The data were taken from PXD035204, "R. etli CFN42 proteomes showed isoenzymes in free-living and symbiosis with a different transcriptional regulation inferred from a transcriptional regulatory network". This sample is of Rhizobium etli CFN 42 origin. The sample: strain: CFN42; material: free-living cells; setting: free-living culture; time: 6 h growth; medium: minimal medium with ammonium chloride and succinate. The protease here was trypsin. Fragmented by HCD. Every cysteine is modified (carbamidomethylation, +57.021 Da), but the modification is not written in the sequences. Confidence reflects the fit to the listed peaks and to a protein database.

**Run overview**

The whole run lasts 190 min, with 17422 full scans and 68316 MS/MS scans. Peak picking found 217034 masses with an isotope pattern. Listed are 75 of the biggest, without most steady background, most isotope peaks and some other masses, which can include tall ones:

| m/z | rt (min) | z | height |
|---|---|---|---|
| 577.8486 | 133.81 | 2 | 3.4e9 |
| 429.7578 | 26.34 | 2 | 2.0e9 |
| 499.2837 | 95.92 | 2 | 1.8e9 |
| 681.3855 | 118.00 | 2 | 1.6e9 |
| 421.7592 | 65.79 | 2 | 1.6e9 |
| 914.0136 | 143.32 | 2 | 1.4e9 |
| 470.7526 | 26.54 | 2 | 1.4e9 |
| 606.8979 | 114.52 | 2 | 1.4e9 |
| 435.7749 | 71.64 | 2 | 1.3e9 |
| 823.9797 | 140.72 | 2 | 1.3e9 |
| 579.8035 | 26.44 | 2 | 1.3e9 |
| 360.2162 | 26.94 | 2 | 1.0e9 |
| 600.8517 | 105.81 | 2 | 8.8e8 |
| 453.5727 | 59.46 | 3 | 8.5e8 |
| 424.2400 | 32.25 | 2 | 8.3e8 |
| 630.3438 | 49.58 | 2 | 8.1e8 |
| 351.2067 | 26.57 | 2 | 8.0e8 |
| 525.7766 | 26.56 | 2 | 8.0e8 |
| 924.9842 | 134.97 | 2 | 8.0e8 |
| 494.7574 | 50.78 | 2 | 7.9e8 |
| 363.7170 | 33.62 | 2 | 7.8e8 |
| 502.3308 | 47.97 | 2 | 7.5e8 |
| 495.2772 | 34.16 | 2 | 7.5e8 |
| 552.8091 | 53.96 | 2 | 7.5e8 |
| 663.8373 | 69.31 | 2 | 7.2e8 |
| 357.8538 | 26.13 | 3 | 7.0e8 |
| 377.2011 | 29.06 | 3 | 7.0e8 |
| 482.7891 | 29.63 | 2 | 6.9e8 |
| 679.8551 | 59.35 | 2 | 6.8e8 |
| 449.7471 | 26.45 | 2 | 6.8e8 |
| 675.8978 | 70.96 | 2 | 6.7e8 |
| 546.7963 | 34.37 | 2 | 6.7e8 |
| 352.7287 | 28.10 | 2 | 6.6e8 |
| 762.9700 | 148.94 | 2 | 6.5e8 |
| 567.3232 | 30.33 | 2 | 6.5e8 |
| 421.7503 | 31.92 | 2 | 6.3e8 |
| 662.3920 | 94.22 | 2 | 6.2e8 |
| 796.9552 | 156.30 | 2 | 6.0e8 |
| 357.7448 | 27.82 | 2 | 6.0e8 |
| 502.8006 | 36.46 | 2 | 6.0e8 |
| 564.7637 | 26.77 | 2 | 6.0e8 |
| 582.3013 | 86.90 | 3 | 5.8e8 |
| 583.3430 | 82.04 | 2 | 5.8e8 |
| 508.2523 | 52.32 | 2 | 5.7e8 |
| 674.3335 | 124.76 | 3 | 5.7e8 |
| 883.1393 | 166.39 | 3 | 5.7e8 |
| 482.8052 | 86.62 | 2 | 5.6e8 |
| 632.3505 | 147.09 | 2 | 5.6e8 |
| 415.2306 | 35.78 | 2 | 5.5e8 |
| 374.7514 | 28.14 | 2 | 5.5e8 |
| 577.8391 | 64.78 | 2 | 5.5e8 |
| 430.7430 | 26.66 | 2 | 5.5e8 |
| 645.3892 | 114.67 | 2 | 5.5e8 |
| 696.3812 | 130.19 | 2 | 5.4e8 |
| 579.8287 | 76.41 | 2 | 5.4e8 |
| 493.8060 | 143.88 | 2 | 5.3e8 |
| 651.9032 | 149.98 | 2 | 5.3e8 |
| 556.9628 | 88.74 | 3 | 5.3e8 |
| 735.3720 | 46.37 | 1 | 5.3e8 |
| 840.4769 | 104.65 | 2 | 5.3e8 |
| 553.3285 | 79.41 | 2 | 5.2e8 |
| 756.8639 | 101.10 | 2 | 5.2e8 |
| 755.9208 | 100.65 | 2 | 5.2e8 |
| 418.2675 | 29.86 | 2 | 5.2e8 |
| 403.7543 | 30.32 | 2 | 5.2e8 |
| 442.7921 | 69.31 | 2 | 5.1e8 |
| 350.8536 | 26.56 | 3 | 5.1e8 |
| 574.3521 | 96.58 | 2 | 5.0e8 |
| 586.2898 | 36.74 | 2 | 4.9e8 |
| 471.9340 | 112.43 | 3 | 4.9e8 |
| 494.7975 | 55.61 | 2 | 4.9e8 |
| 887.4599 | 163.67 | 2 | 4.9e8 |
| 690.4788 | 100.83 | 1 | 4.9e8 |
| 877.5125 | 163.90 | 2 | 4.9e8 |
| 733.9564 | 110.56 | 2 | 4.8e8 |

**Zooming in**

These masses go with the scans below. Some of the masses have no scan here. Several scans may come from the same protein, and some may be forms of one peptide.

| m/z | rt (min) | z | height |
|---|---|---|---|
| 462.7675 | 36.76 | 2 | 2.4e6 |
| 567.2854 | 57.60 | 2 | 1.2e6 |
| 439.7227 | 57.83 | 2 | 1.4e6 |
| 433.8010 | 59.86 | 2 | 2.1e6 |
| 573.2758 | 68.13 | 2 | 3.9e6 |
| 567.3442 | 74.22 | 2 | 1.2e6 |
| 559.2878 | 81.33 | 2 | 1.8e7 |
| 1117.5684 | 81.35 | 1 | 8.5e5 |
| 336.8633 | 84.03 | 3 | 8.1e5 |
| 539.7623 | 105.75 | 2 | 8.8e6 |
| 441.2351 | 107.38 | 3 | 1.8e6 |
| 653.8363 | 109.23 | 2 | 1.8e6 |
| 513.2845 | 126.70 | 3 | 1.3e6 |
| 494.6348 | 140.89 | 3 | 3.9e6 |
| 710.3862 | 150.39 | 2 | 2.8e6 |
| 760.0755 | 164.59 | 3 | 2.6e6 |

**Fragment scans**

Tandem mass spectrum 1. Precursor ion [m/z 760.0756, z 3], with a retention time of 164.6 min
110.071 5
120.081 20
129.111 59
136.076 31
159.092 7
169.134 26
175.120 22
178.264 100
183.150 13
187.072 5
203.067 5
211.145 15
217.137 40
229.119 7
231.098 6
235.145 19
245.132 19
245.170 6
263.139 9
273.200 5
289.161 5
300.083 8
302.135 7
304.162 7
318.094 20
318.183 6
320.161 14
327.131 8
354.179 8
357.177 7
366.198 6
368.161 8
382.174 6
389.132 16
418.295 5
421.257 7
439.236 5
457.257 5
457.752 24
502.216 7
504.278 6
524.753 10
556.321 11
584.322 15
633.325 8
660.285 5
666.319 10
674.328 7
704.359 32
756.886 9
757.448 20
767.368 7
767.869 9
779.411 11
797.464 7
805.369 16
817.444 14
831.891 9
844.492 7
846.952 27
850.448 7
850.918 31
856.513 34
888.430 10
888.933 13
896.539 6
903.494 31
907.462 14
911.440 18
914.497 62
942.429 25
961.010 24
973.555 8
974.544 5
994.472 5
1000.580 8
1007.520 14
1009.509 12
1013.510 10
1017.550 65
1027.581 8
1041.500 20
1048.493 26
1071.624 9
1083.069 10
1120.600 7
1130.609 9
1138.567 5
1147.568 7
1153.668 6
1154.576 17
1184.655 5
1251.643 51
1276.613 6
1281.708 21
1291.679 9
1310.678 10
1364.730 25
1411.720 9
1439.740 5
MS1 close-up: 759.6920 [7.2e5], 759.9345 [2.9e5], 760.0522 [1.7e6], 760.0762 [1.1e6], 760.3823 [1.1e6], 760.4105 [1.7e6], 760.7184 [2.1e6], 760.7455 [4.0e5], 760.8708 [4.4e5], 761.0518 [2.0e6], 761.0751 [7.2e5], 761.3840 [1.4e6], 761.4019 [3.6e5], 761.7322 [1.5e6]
Fragment assignments:
175.120,y1+
217.137,a2+
245.132,b2+
304.162,y2+
457.752,y8++
504.278,y4+
633.325,y5+
666.319,int PRPAED
704.359,y6+
817.444,y7+
846.952,y15++
903.494,y16++
914.497,y8+
961.010,y17++
1017.550,y18++
1027.581,y9+
1083.069,y19++
1251.643,b11+
1364.730,b12+
1439.740,y13+
Match: LMLDLPRPAEDIPIAESLER
Conf.: firm, 99%
Likely interfering peptide: VYGFLGMTTGVIVHGLSDEER, 3+, precursor 760.72. Ions: b2+ 263.139, b3+ 320.161, y7+ 805.369, y8+ 942.429, y9+ 1041.500, y10+ 1154.576, y12+ 1310.678, y13+ 1411.720

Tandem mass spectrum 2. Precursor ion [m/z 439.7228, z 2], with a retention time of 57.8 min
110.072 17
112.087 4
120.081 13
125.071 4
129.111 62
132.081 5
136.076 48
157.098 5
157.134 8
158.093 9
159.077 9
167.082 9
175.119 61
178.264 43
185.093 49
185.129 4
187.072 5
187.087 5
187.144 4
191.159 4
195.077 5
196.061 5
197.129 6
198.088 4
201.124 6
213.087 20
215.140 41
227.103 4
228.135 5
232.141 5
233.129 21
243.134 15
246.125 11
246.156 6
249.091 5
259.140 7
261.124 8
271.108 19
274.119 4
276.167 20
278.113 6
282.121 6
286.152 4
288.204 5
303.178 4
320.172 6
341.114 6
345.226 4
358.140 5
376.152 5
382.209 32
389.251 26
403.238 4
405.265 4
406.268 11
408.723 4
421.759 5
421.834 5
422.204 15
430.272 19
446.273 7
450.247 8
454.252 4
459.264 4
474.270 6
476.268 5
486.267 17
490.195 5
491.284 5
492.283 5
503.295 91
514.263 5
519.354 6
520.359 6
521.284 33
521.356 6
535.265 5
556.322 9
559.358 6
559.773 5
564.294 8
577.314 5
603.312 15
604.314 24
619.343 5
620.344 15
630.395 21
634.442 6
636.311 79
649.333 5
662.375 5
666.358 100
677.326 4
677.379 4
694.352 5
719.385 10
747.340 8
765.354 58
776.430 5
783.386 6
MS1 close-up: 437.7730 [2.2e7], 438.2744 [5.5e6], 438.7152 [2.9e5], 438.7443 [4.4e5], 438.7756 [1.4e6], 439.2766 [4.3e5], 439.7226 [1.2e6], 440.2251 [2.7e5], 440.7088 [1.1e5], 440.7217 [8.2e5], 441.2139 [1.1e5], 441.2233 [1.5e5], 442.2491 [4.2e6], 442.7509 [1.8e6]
Fragment assignments:
112.087,immonium R-NH3
136.076,immonium Y
158.093,y1-NH3+
175.119,y1+
185.093,a2+
195.077,b2-H2O+
213.087,b2+
259.140,y2-NH3+
276.167,y2+
358.140,b3-H2O+
376.152,b3+
382.209,y6++
389.251,y3+
486.267,y4-NH3+
490.195,b4+
503.295,y4+
649.333,y5-NH3+
666.358,y5+
Match: DPYNLTR
Conf.: good, 95%

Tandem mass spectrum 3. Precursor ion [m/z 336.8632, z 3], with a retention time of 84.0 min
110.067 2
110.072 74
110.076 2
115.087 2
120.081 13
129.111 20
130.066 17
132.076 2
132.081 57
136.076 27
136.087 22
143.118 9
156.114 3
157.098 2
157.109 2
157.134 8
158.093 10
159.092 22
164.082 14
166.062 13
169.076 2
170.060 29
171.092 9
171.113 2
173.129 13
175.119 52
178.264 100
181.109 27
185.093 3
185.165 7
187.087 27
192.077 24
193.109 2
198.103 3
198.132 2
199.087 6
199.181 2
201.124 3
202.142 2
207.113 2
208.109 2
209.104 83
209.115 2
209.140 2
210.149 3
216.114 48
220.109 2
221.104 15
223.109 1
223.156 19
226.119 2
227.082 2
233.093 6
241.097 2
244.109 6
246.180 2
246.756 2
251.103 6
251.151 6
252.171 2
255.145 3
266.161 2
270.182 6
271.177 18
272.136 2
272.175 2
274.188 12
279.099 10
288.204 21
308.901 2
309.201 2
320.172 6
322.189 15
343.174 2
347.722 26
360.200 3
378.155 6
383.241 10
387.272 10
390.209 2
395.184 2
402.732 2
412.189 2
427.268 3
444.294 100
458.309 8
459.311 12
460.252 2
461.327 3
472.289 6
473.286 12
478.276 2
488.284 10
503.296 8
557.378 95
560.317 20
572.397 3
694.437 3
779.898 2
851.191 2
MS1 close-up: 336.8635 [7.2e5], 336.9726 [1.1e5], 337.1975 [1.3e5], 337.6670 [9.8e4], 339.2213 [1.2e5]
Fragment assignments:
110.072,immonium H
157.109,y1-H2O+
158.093,y1-NH3+
159.092,immonium W
175.119,y1+
216.114,a2+
244.109,b2+
270.182,int IGV
271.177,y2-NH3+
288.204,y2+
322.189,int AHI
347.722,y6++
383.241,y7++
387.272,y3+
395.184,int WAH
427.268,y4-NH3+
444.294,y4+
557.378,y5+
694.437,y6+
Match: GWAHIGVLR
Conf.: firm, 99%

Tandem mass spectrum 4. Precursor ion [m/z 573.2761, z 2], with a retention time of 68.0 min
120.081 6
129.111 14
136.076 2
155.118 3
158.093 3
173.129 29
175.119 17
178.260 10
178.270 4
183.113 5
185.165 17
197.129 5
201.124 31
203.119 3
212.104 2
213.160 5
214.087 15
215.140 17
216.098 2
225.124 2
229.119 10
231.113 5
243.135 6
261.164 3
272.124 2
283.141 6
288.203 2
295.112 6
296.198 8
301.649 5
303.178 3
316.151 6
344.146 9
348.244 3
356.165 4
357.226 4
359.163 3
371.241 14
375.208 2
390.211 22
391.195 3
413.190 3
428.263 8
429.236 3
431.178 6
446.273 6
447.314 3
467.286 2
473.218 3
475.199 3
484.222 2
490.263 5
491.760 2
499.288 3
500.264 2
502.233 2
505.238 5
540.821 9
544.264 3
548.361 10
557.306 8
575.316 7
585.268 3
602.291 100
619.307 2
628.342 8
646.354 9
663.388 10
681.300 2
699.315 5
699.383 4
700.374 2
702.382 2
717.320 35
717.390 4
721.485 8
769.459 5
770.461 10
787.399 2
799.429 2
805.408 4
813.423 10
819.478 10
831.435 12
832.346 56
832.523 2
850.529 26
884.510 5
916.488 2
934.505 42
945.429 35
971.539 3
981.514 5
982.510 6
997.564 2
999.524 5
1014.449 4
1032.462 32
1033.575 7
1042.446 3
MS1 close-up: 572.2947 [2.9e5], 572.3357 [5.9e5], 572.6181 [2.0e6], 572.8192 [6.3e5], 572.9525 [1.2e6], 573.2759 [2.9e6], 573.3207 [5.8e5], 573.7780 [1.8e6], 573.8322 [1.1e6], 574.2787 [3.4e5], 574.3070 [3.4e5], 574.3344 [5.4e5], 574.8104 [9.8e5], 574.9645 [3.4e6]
Fragment assignments:
158.093,y1-NH3+
173.129,a2+
175.119,y1+
183.113,b2-H2O+
201.124,b2+
216.098,int SGA
229.119,int LD
296.198,b3-H2O+
301.649,y6++
303.178,y3+
316.151,int SLD
344.146,int LDD
359.163,y7++
390.211,y4+
429.236,b4+
431.178,int SLDD
473.218,y9++
505.238,y5+
544.264,b5+
585.268,y6-NH3+
602.291,y6+
699.315,y7-H2O+
717.320,y7+
832.346,y8+
945.429,y9+
1014.449,y10-H2O+
1032.462,y10+
Match: LSLDDPDSGAR
Conf.: firm, 99%

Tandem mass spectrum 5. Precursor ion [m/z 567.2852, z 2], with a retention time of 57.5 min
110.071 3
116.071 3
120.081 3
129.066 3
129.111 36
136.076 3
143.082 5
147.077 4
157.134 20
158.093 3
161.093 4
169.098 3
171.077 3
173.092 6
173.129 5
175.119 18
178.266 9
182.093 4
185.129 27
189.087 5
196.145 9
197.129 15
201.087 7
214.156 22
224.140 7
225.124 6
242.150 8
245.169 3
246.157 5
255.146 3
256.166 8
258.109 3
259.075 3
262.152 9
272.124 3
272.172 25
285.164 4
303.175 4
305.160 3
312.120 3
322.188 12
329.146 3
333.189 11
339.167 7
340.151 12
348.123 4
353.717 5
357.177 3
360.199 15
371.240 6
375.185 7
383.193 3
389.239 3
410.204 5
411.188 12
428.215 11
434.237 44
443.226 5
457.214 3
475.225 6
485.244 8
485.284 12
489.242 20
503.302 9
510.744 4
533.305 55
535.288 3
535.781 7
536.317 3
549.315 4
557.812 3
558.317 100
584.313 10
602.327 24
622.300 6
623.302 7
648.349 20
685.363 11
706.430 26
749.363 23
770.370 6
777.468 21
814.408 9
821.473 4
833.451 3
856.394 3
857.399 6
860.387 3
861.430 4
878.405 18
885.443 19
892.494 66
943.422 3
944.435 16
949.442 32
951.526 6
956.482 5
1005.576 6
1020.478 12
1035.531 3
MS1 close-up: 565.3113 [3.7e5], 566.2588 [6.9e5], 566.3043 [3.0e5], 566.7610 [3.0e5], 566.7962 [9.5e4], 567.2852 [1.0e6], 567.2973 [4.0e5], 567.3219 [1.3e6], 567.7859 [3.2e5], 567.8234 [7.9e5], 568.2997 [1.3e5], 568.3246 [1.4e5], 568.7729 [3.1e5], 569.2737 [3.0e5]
Fragment assignments:
157.134,a2+
158.093,y1-NH3+
175.119,y1+
185.129,b2+
246.157,y2+
256.166,b3+
272.124,int AAE
339.167,int LEN-H2O
348.123,int AEM[+15.9949]
357.177,int LEN
360.199,y3+
375.185,y6++
428.215,int LENA
443.226,y8-CH4SO++
475.225,y8++
489.242,y4+
510.744,y9++
535.288,precursor-CH4SO++
584.313,y5-H2O+
602.327,y5+
685.363,y6-CH4SO+
749.363,y6+
814.408,y7-CH4SO+
860.387,y7-H2O+
878.405,y7+
885.443,y8-CH4SO+
949.442,y8+
956.482,y9-CH4SO+
1020.478,y9+
Match: LAAEM[+15.9949]LENAR
Conf.: firm, 99%

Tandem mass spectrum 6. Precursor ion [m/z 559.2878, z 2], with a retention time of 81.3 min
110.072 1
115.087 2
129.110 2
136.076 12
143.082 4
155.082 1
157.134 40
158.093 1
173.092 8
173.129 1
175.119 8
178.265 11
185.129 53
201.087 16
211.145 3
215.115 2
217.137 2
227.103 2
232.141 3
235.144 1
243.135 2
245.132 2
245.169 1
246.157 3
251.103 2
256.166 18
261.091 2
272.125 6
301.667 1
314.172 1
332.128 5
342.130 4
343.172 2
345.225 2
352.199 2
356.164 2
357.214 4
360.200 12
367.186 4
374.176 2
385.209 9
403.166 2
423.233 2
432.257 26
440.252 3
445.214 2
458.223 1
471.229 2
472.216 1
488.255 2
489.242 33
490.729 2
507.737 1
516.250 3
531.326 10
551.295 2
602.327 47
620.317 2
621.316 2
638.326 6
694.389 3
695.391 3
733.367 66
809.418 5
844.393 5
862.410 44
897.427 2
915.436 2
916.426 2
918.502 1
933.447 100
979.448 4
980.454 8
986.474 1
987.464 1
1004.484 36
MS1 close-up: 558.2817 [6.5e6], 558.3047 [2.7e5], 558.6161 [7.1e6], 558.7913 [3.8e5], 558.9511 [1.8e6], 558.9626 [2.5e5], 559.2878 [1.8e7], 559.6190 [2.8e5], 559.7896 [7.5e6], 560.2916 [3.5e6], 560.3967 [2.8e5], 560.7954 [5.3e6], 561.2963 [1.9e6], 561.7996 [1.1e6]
Compared with scan 5, the neutral mass is about 15.99 Da lighter. Shared peaks include scan 5's b2+, b3+, y1+, y2+, y3+, y4+ and y5+. Shifted by that mass, divided by the ion's charge: scan 5's y6+ to 733.367, y6++ to 367.186, y7+ to 862.410, y8+ to 933.447, y9+ to 1004.484.
Fragment assignments:
115.087,int AA-CO
143.082,int AA
157.134,a2+
158.093,y1-NH3+
173.092,int AE-CO
175.119,y1+
185.129,b2+
201.087,int AE
217.137,int ML-CO
243.135,int LE
245.132,int ML
246.157,y2+
256.166,b3+
261.091,int EM
272.125,int AAE
301.667,y5++
332.128,int AEM
343.172,y3-NH3+
356.164,int EML-H2O
357.214,a4+
360.200,y3+
367.186,y6++
374.176,int EML
385.209,b4+
403.166,int AAEM
445.214,int AEML
458.223,y8-H2O++
471.229,y4-H2O+
472.216,y4-NH3+
488.255,a5+
489.242,y4+
516.250,b5+
602.327,y5+
733.367,y6+
844.393,y7-H2O+
862.410,y7+
915.436,y8-H2O+
916.426,y8-NH3+
933.447,y8+
986.474,y9-H2O+
987.464,y9-NH3+
1004.484,y9+
Match: LAAEMLENAR
Conf.: firm, 99%
Likely interfering peptide: ITHAQSPEDYVSIGR, 3+, precursor 558.28. Ions: y2+ 232.141, y3+ 345.225, b3+ 352.199, b4+ 423.233, y4+ 432.257, y5+ 531.326, b5+ 551.295, b6+ 638.326, y6+ 694.389, y7+ 809.418, b9+ 979.448

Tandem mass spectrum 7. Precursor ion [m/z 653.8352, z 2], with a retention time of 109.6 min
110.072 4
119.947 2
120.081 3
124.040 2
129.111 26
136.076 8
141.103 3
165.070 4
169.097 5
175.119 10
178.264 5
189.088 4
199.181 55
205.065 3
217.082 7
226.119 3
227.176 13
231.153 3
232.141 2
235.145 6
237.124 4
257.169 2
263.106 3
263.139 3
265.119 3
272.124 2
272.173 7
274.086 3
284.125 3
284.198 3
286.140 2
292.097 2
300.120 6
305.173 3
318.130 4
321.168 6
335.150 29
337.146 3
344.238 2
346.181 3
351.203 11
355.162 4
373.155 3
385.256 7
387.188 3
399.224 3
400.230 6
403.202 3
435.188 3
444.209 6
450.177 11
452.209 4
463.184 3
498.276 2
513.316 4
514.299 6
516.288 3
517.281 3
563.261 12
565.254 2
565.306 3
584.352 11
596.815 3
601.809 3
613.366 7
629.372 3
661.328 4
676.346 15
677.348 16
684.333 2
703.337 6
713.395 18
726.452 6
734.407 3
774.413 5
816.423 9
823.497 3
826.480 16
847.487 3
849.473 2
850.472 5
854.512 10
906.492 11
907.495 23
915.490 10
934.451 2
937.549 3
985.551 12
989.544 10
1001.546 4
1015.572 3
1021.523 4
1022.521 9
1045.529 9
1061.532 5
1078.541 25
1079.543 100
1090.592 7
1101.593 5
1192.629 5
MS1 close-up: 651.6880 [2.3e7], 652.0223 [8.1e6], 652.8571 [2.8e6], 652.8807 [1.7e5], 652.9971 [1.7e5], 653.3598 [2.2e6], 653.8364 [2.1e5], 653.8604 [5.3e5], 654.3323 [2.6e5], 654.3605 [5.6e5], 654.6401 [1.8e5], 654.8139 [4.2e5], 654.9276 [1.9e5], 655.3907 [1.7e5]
Fragment assignments:
136.076,immonium Y
175.119,y1+
189.088,a2+
217.082,b2+
272.173,y2+
300.120,b3-H2O+
318.130,b3+
400.230,y3+
463.184,b4-H2O+
513.316,y4+
584.352,y5+
601.809,y10-NH3++
713.395,y6+
826.480,y7+
989.544,y8+
1090.592,y9+
Match: SETYLEALQPR
Conf.: firm, 99%

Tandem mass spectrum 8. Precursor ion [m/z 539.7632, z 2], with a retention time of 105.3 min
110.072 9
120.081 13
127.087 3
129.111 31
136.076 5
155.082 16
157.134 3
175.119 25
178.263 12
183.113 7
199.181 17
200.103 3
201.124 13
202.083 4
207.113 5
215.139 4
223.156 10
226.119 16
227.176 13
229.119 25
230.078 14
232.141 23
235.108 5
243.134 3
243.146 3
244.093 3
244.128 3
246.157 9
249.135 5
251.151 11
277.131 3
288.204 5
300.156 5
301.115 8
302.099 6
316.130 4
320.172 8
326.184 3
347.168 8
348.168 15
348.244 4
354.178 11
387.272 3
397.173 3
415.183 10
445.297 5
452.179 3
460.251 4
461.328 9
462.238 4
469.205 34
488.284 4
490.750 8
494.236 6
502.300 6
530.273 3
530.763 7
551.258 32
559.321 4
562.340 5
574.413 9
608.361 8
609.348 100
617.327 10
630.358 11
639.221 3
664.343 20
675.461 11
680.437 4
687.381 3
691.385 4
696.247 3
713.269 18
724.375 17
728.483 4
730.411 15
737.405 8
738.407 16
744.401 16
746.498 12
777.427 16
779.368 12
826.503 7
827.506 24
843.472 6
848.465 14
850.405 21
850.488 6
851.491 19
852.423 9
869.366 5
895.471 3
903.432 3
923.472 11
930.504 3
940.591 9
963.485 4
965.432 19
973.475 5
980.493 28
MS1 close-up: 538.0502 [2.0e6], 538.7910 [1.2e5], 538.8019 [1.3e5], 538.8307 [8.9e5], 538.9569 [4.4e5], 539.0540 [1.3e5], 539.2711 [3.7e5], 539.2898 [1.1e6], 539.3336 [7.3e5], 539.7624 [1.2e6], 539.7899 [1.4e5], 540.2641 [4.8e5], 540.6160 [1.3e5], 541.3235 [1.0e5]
Fragment assignments:
120.081,immonium F
175.119,y1+
201.124,a2+
229.119,b2+
232.141,y2+
300.156,b3+
302.099,int DAD
347.168,y3+
397.173,b4-H2O+
415.183,b4+
494.236,y4+
530.763,precursor-H2O++
551.258,y5+
664.343,y6+
779.368,y7+
850.405,y8+
965.432,y9+
Match: LDADLGFN[+0.9840]GR
Conf.: firm, 99%

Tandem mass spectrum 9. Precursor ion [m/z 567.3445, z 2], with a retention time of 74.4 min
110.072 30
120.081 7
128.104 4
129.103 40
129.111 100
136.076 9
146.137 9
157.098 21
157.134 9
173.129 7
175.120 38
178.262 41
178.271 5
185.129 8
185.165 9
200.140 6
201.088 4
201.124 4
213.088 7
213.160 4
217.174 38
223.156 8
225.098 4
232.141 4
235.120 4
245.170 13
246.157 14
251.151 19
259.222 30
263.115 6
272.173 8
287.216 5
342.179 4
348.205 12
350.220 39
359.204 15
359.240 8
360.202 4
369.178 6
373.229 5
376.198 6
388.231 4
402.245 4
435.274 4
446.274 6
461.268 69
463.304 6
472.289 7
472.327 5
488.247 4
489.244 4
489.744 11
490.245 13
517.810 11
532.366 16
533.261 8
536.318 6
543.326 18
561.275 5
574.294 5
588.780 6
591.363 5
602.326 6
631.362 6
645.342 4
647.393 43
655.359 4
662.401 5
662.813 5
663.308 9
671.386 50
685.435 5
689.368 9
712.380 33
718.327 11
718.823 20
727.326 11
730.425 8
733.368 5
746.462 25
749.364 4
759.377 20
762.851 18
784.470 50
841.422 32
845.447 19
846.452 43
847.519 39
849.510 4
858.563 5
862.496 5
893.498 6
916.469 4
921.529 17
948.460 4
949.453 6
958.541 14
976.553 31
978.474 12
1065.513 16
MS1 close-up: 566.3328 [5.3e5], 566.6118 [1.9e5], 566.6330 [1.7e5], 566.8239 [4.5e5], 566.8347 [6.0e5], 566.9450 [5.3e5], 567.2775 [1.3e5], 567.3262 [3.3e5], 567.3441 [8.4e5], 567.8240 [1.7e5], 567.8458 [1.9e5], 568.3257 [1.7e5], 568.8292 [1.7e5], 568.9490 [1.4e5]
Fragment assignments:
110.072,immonium H
175.120,y1+
185.165,a2+
213.160,b2+
342.179,y3-NH3+
350.220,b3+
359.204,y3+
461.268,y8++
463.304,b4+
472.289,y4+
517.810,y9++
543.326,y5+
591.363,b5+
662.401,b6+
671.386,y6+
784.470,y7+
921.529,y8+
Match: VLHLQALPSR
Conf.: firm, 99%

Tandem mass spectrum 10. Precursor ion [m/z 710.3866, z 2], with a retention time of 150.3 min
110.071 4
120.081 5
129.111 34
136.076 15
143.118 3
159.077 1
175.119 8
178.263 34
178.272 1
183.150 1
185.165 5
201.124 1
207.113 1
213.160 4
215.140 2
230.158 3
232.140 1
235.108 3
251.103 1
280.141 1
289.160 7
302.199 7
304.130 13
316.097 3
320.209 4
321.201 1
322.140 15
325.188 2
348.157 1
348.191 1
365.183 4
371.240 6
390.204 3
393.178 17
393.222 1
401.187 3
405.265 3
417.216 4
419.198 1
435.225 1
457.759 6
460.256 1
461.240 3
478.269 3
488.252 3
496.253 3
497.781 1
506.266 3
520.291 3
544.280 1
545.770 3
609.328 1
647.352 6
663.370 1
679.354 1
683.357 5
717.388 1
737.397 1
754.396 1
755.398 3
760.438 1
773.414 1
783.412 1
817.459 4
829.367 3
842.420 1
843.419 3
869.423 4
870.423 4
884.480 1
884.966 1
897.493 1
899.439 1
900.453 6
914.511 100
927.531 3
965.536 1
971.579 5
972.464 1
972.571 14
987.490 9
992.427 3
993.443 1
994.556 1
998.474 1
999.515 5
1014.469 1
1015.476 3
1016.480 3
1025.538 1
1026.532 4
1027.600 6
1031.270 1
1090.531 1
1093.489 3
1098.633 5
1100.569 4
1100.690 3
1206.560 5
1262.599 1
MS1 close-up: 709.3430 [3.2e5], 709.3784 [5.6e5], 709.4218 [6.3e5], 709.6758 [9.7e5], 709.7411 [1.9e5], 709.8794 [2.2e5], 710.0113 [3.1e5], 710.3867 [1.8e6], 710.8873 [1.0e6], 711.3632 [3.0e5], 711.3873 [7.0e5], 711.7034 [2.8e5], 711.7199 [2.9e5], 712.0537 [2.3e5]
Fragment assignments:
120.081,immonium F
136.076,immonium Y
159.077,b2+
175.119,y1+
207.113,int YA-CO
235.108,int YA
251.103,int SY
304.130,b3-H2O+
322.140,b3+
348.191,int YAL
365.183,a4+
371.240,y3+
390.204,int IFE
393.178,b4+
435.225,int SYAL
457.759,y8++
478.269,a5+
488.252,b5-H2O+
506.266,b5+
544.280,int PGIFE
647.352,y5+
760.438,y6+
773.414,b8+
817.459,y7+
914.511,y8+
1027.600,y9+
1098.633,y10+
Match: ASYALPGIFEPVR
Conf.: firm, 99%

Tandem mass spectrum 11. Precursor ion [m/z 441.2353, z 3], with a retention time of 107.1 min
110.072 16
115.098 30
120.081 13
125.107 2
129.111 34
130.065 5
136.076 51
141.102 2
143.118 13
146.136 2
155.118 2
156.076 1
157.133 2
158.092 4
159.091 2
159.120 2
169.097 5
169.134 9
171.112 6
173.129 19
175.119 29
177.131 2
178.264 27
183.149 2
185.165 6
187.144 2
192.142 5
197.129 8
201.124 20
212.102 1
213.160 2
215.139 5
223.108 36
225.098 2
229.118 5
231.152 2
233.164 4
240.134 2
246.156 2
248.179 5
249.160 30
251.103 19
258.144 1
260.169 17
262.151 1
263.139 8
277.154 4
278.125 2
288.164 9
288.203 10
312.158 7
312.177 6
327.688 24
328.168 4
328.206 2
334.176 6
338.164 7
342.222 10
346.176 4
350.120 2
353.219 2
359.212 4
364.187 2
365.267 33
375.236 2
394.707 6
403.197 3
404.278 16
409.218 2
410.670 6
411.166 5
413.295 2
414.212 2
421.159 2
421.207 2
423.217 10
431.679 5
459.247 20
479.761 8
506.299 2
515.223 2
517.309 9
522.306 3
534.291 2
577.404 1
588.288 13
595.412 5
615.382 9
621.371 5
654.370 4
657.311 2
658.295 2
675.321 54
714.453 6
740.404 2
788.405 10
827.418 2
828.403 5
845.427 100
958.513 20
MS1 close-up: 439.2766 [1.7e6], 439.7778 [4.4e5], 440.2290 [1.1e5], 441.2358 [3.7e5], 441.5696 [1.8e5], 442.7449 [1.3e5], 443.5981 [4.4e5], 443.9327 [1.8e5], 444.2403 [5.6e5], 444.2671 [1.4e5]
Fragment assignments:
110.072,immonium H
120.081,immonium F
136.076,immonium Y
143.118,int IG-CO
158.092,y1-NH3+
171.112,int IG
173.129,a2+
175.119,y1+
201.124,b2+
223.108,int SY-CO
240.134,int GLS-H2O
249.160,int YI-CO
251.103,int SY
258.144,int GLS
277.154,int YI
312.177,y2+
334.176,int YIG
338.164,y5++
346.176,b3-H2O+
364.187,b3+
394.707,y6++
414.212,y7-H2O++
421.207,int SYIG
423.217,y7++
459.247,y3+
479.761,y8++
506.299,a5+
534.291,b5+
588.288,y4+
657.311,y5-H2O+
658.295,y5-NH3+
675.321,y5+
788.405,y6+
827.418,y7-H2O+
828.403,y7-NH3+
845.427,y7+
958.513,y8+
Match: LSYIGLSEFHR
Conf.: firm, 99%

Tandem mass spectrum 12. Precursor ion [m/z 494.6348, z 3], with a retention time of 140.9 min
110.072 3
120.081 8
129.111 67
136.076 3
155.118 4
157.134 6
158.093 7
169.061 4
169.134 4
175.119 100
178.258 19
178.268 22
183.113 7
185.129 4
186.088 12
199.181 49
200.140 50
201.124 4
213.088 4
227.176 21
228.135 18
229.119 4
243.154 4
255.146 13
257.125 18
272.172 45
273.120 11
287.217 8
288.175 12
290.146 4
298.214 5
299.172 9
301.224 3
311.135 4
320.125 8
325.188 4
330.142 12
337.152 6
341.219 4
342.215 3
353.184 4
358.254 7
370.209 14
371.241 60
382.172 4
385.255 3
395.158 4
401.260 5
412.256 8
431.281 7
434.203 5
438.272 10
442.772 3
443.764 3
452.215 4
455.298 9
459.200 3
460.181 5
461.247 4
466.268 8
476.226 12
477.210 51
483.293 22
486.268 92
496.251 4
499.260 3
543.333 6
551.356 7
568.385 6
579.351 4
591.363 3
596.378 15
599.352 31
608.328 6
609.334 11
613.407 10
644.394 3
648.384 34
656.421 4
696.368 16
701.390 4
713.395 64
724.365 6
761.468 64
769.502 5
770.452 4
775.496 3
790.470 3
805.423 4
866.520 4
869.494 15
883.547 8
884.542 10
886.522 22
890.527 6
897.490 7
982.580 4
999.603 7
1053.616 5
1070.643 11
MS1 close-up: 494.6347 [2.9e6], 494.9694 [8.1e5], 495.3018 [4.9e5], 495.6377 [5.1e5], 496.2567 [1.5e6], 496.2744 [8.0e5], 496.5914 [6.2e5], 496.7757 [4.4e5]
Fragment assignments: no ion series assigned
Match: none found

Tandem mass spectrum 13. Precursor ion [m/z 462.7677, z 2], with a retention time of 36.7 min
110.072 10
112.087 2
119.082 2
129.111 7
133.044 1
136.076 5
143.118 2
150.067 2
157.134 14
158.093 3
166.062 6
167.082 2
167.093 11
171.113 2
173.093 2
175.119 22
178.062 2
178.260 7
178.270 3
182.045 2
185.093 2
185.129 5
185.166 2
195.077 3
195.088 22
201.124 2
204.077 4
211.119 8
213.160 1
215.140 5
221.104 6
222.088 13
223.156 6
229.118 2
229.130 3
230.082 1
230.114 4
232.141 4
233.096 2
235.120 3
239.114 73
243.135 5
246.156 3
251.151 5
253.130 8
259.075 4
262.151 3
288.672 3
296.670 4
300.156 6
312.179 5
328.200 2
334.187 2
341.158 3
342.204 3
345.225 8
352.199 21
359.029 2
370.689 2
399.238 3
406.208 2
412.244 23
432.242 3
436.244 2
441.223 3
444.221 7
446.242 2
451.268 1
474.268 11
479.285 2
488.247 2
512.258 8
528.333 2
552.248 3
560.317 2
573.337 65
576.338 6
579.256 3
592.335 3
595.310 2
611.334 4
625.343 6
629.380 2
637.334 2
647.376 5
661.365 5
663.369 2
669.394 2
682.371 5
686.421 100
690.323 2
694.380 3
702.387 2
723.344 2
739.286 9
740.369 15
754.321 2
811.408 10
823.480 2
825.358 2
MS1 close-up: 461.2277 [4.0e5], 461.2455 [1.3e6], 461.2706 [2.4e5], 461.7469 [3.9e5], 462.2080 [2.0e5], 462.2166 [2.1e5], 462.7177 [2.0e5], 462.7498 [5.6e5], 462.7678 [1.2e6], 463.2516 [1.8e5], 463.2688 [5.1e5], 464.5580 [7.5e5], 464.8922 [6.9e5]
Fragment assignments:
110.072,immonium H
112.087,immonium R-NH3
143.118,int VA-CO
158.093,y1-NH3+
171.113,int VA
175.119,y1+
185.166,int IV-CO
201.124,int VE-CO
211.119,a2+
213.160,int IV
221.104,b2-H2O+
223.156,int HI-CO
229.118,int VE
229.130,y2-NH3+
239.114,b2+
246.156,y2+
251.151,int HI
328.200,y3-NH3+
334.187,b3-H2O+
342.204,int IVE
345.225,y3+
352.199,b3+
412.244,y7++
451.268,b4+
474.268,y4+
573.337,y5+
661.365,b6-H2O+
669.394,y6-NH3+
686.421,y6+
823.480,y7+
Match: THIVEVAR
Conf.: firm, 99%
Likely interfering peptide: LADLAEHR, 2+, precursor 462.75. Ions: b2+ 185.129, b3+ 300.156, y2+ 312.179, y3+ 441.223, y4+ 512.258, y5+ 625.343, y6+ 740.369, y7+ 811.408

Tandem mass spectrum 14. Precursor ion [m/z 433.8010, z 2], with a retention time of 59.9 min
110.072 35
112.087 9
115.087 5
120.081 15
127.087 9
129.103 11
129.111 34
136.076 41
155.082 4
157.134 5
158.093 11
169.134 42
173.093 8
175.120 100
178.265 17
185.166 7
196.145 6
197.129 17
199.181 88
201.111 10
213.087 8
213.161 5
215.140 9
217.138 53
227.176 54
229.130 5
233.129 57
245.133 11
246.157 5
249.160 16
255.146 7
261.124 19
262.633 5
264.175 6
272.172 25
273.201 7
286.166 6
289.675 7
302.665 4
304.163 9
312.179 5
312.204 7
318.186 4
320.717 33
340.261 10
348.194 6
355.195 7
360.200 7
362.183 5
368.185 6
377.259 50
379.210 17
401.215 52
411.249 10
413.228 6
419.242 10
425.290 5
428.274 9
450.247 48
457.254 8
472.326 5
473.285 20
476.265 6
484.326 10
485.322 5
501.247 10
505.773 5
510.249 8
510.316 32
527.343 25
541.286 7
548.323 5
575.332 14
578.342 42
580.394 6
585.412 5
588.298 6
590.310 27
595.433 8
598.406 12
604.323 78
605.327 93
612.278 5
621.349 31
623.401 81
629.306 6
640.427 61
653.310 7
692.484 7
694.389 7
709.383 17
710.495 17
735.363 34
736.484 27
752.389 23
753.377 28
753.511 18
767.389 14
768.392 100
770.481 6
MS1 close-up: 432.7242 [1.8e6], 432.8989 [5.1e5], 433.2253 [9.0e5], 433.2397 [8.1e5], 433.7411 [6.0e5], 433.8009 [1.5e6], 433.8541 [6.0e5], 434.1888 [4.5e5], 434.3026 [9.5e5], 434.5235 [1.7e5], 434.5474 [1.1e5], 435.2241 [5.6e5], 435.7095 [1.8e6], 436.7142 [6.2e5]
Fragment assignments:
112.087,immonium R-NH3
158.093,y1-NH3+
175.120,y1+
199.181,a2+
227.176,b2+
255.146,y2-NH3+
264.175,y4++
272.172,y2+
312.204,y5-NH3++
320.717,y5++
340.261,b3+
377.259,y6++
411.249,y3-NH3+
425.290,precursor-NH3++
428.274,y3+
510.316,y4-NH3+
527.343,y4+
595.433,b5+
623.401,y5-NH3+
640.427,y5+
692.484,b6+
736.484,y6-NH3+
753.511,y6+
Match: LLLVRPR
Conf.: firm, 99%

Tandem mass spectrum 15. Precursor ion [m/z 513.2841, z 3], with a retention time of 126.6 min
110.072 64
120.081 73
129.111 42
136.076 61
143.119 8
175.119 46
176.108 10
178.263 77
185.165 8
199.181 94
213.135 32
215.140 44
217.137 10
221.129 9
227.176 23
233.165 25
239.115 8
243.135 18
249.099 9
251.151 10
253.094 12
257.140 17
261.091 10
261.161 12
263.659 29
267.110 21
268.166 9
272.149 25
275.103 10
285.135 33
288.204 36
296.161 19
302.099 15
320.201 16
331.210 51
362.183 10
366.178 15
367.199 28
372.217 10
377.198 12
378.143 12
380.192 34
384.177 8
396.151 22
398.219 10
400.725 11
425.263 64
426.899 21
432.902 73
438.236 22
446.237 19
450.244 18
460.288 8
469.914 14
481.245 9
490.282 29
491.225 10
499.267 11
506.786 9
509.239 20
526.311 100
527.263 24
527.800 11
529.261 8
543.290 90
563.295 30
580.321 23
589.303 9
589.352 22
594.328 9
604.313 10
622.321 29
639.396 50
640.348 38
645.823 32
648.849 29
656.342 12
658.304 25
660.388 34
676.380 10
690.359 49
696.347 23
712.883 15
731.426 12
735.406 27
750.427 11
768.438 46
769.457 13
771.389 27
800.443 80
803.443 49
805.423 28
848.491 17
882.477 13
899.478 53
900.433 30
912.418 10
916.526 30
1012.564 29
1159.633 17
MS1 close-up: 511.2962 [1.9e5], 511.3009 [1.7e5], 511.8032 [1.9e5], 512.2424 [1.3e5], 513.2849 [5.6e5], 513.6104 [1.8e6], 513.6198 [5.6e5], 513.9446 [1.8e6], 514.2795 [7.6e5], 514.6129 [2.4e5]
Fragment assignments:
110.072,immonium H
120.081,immonium F
175.119,y1+
199.181,a2+
227.176,b2+
272.149,y5++
331.210,y3+
378.143,int EEH-H2O
396.151,int EEH
446.237,y4+
509.239,int IEEH
543.290,y5+
594.328,a5+
622.321,b5+
656.342,y11++
690.359,y6+
712.883,y12++
735.406,b6+
803.443,y7+
848.491,b7+
916.526,y8+
Match: LIEEHLLFPDGVR
Conf.: firm, 99%
Likely interfering peptide: LEHFIMELTHLR, 3+, precursor 513.61. Ions: b2+ 243.135, y2+ 288.204, b3+ 380.192, y3+ 425.263, y4+ 526.311, b4+ 527.263, y5+ 639.396, b5+ 640.348, y6+ 768.438, b6+ 771.389, y7+ 899.478, b7+ 900.433, y8+ 1012.564, y9+ 1159.633

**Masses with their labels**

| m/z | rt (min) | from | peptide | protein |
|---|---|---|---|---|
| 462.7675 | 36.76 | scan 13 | THIVEVAR | casR |
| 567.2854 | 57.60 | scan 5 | LAAEM[+15.9949]LENAR | Hypothetical conserved protein (Q2K9S7) |
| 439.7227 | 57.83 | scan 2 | DPYNLTR | Hypothetical conserved protein (Q2K137) |
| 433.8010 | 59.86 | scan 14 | LLLVRPR | Probable ABC transporter protein, ATP-binding and permease domains (Q2K310) |
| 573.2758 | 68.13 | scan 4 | LSLDDPDSGAR | casR |
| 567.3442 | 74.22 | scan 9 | VLHLQALPSR | Probable ABC transporter protein, ATP-binding and permease domains (Q2K310) |
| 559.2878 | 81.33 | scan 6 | LAAEMLENAR | Hypothetical conserved protein (Q2K9S7) |
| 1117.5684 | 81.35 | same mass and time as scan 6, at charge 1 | LAAEMLENAR | Hypothetical conserved protein (Q2K9S7) |
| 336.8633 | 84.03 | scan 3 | GWAHIGVLR | Phosphoesterase protein (Q2K852) |
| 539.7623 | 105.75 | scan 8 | LDADLGFN[+0.9840]GR | Hypothetical conserved protein (Q2K9S7) |
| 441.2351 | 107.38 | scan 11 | LSYIGLSEFHR | Phosphoesterase protein (Q2K852) |
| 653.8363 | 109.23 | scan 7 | SETYLEALQPR | Probable ABC transporter protein, ATP-binding and permease domains (Q2K310) |
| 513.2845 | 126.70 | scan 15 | LIEEHLLFPDGVR | Hypothetical conserved protein (Q2K137) |
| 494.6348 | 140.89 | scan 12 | unlabelled | - |
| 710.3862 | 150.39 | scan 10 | ASYALPGIFEPVR | Phosphoesterase protein (Q2K852) |
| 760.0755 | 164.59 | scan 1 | LMLDLPRPAEDIPIAESLER | casR |

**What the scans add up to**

- Scans 1, 4 and 13: 3 peptides of Calsymin transcriptional regulator, TetR family (casR, Q2JZC6). These scans cover residues 27-34, 82-101 and 161-171 of its 215 residues.
- Scans 2 and 15: 2 peptides of Hypothetical conserved protein (RHE_PE00396, Q2K137). These scans cover residues 411-417 and 911-923 of its 1101 residues.
- Scans 3, 10 and 11: 3 peptides of Phosphoesterase protein (RHE_CH02203, Q2K852). These scans cover residues 49-57, 167-179 and 280-290 of its 320 residues.
- Scans 5, 6 and 8: 2 peptides of Hypothetical conserved protein (RHE_CH01610, Q2K9S7). These scans cover residues 24-33 and 203-212 of its 233 residues.
- Scans 7, 9 and 14: 3 peptides of Probable ABC transporter protein, ATP-binding and permease domains (RHE_CH04032, Q2K310). These scans cover residues 528-534 and 571-591 of its 618 residues.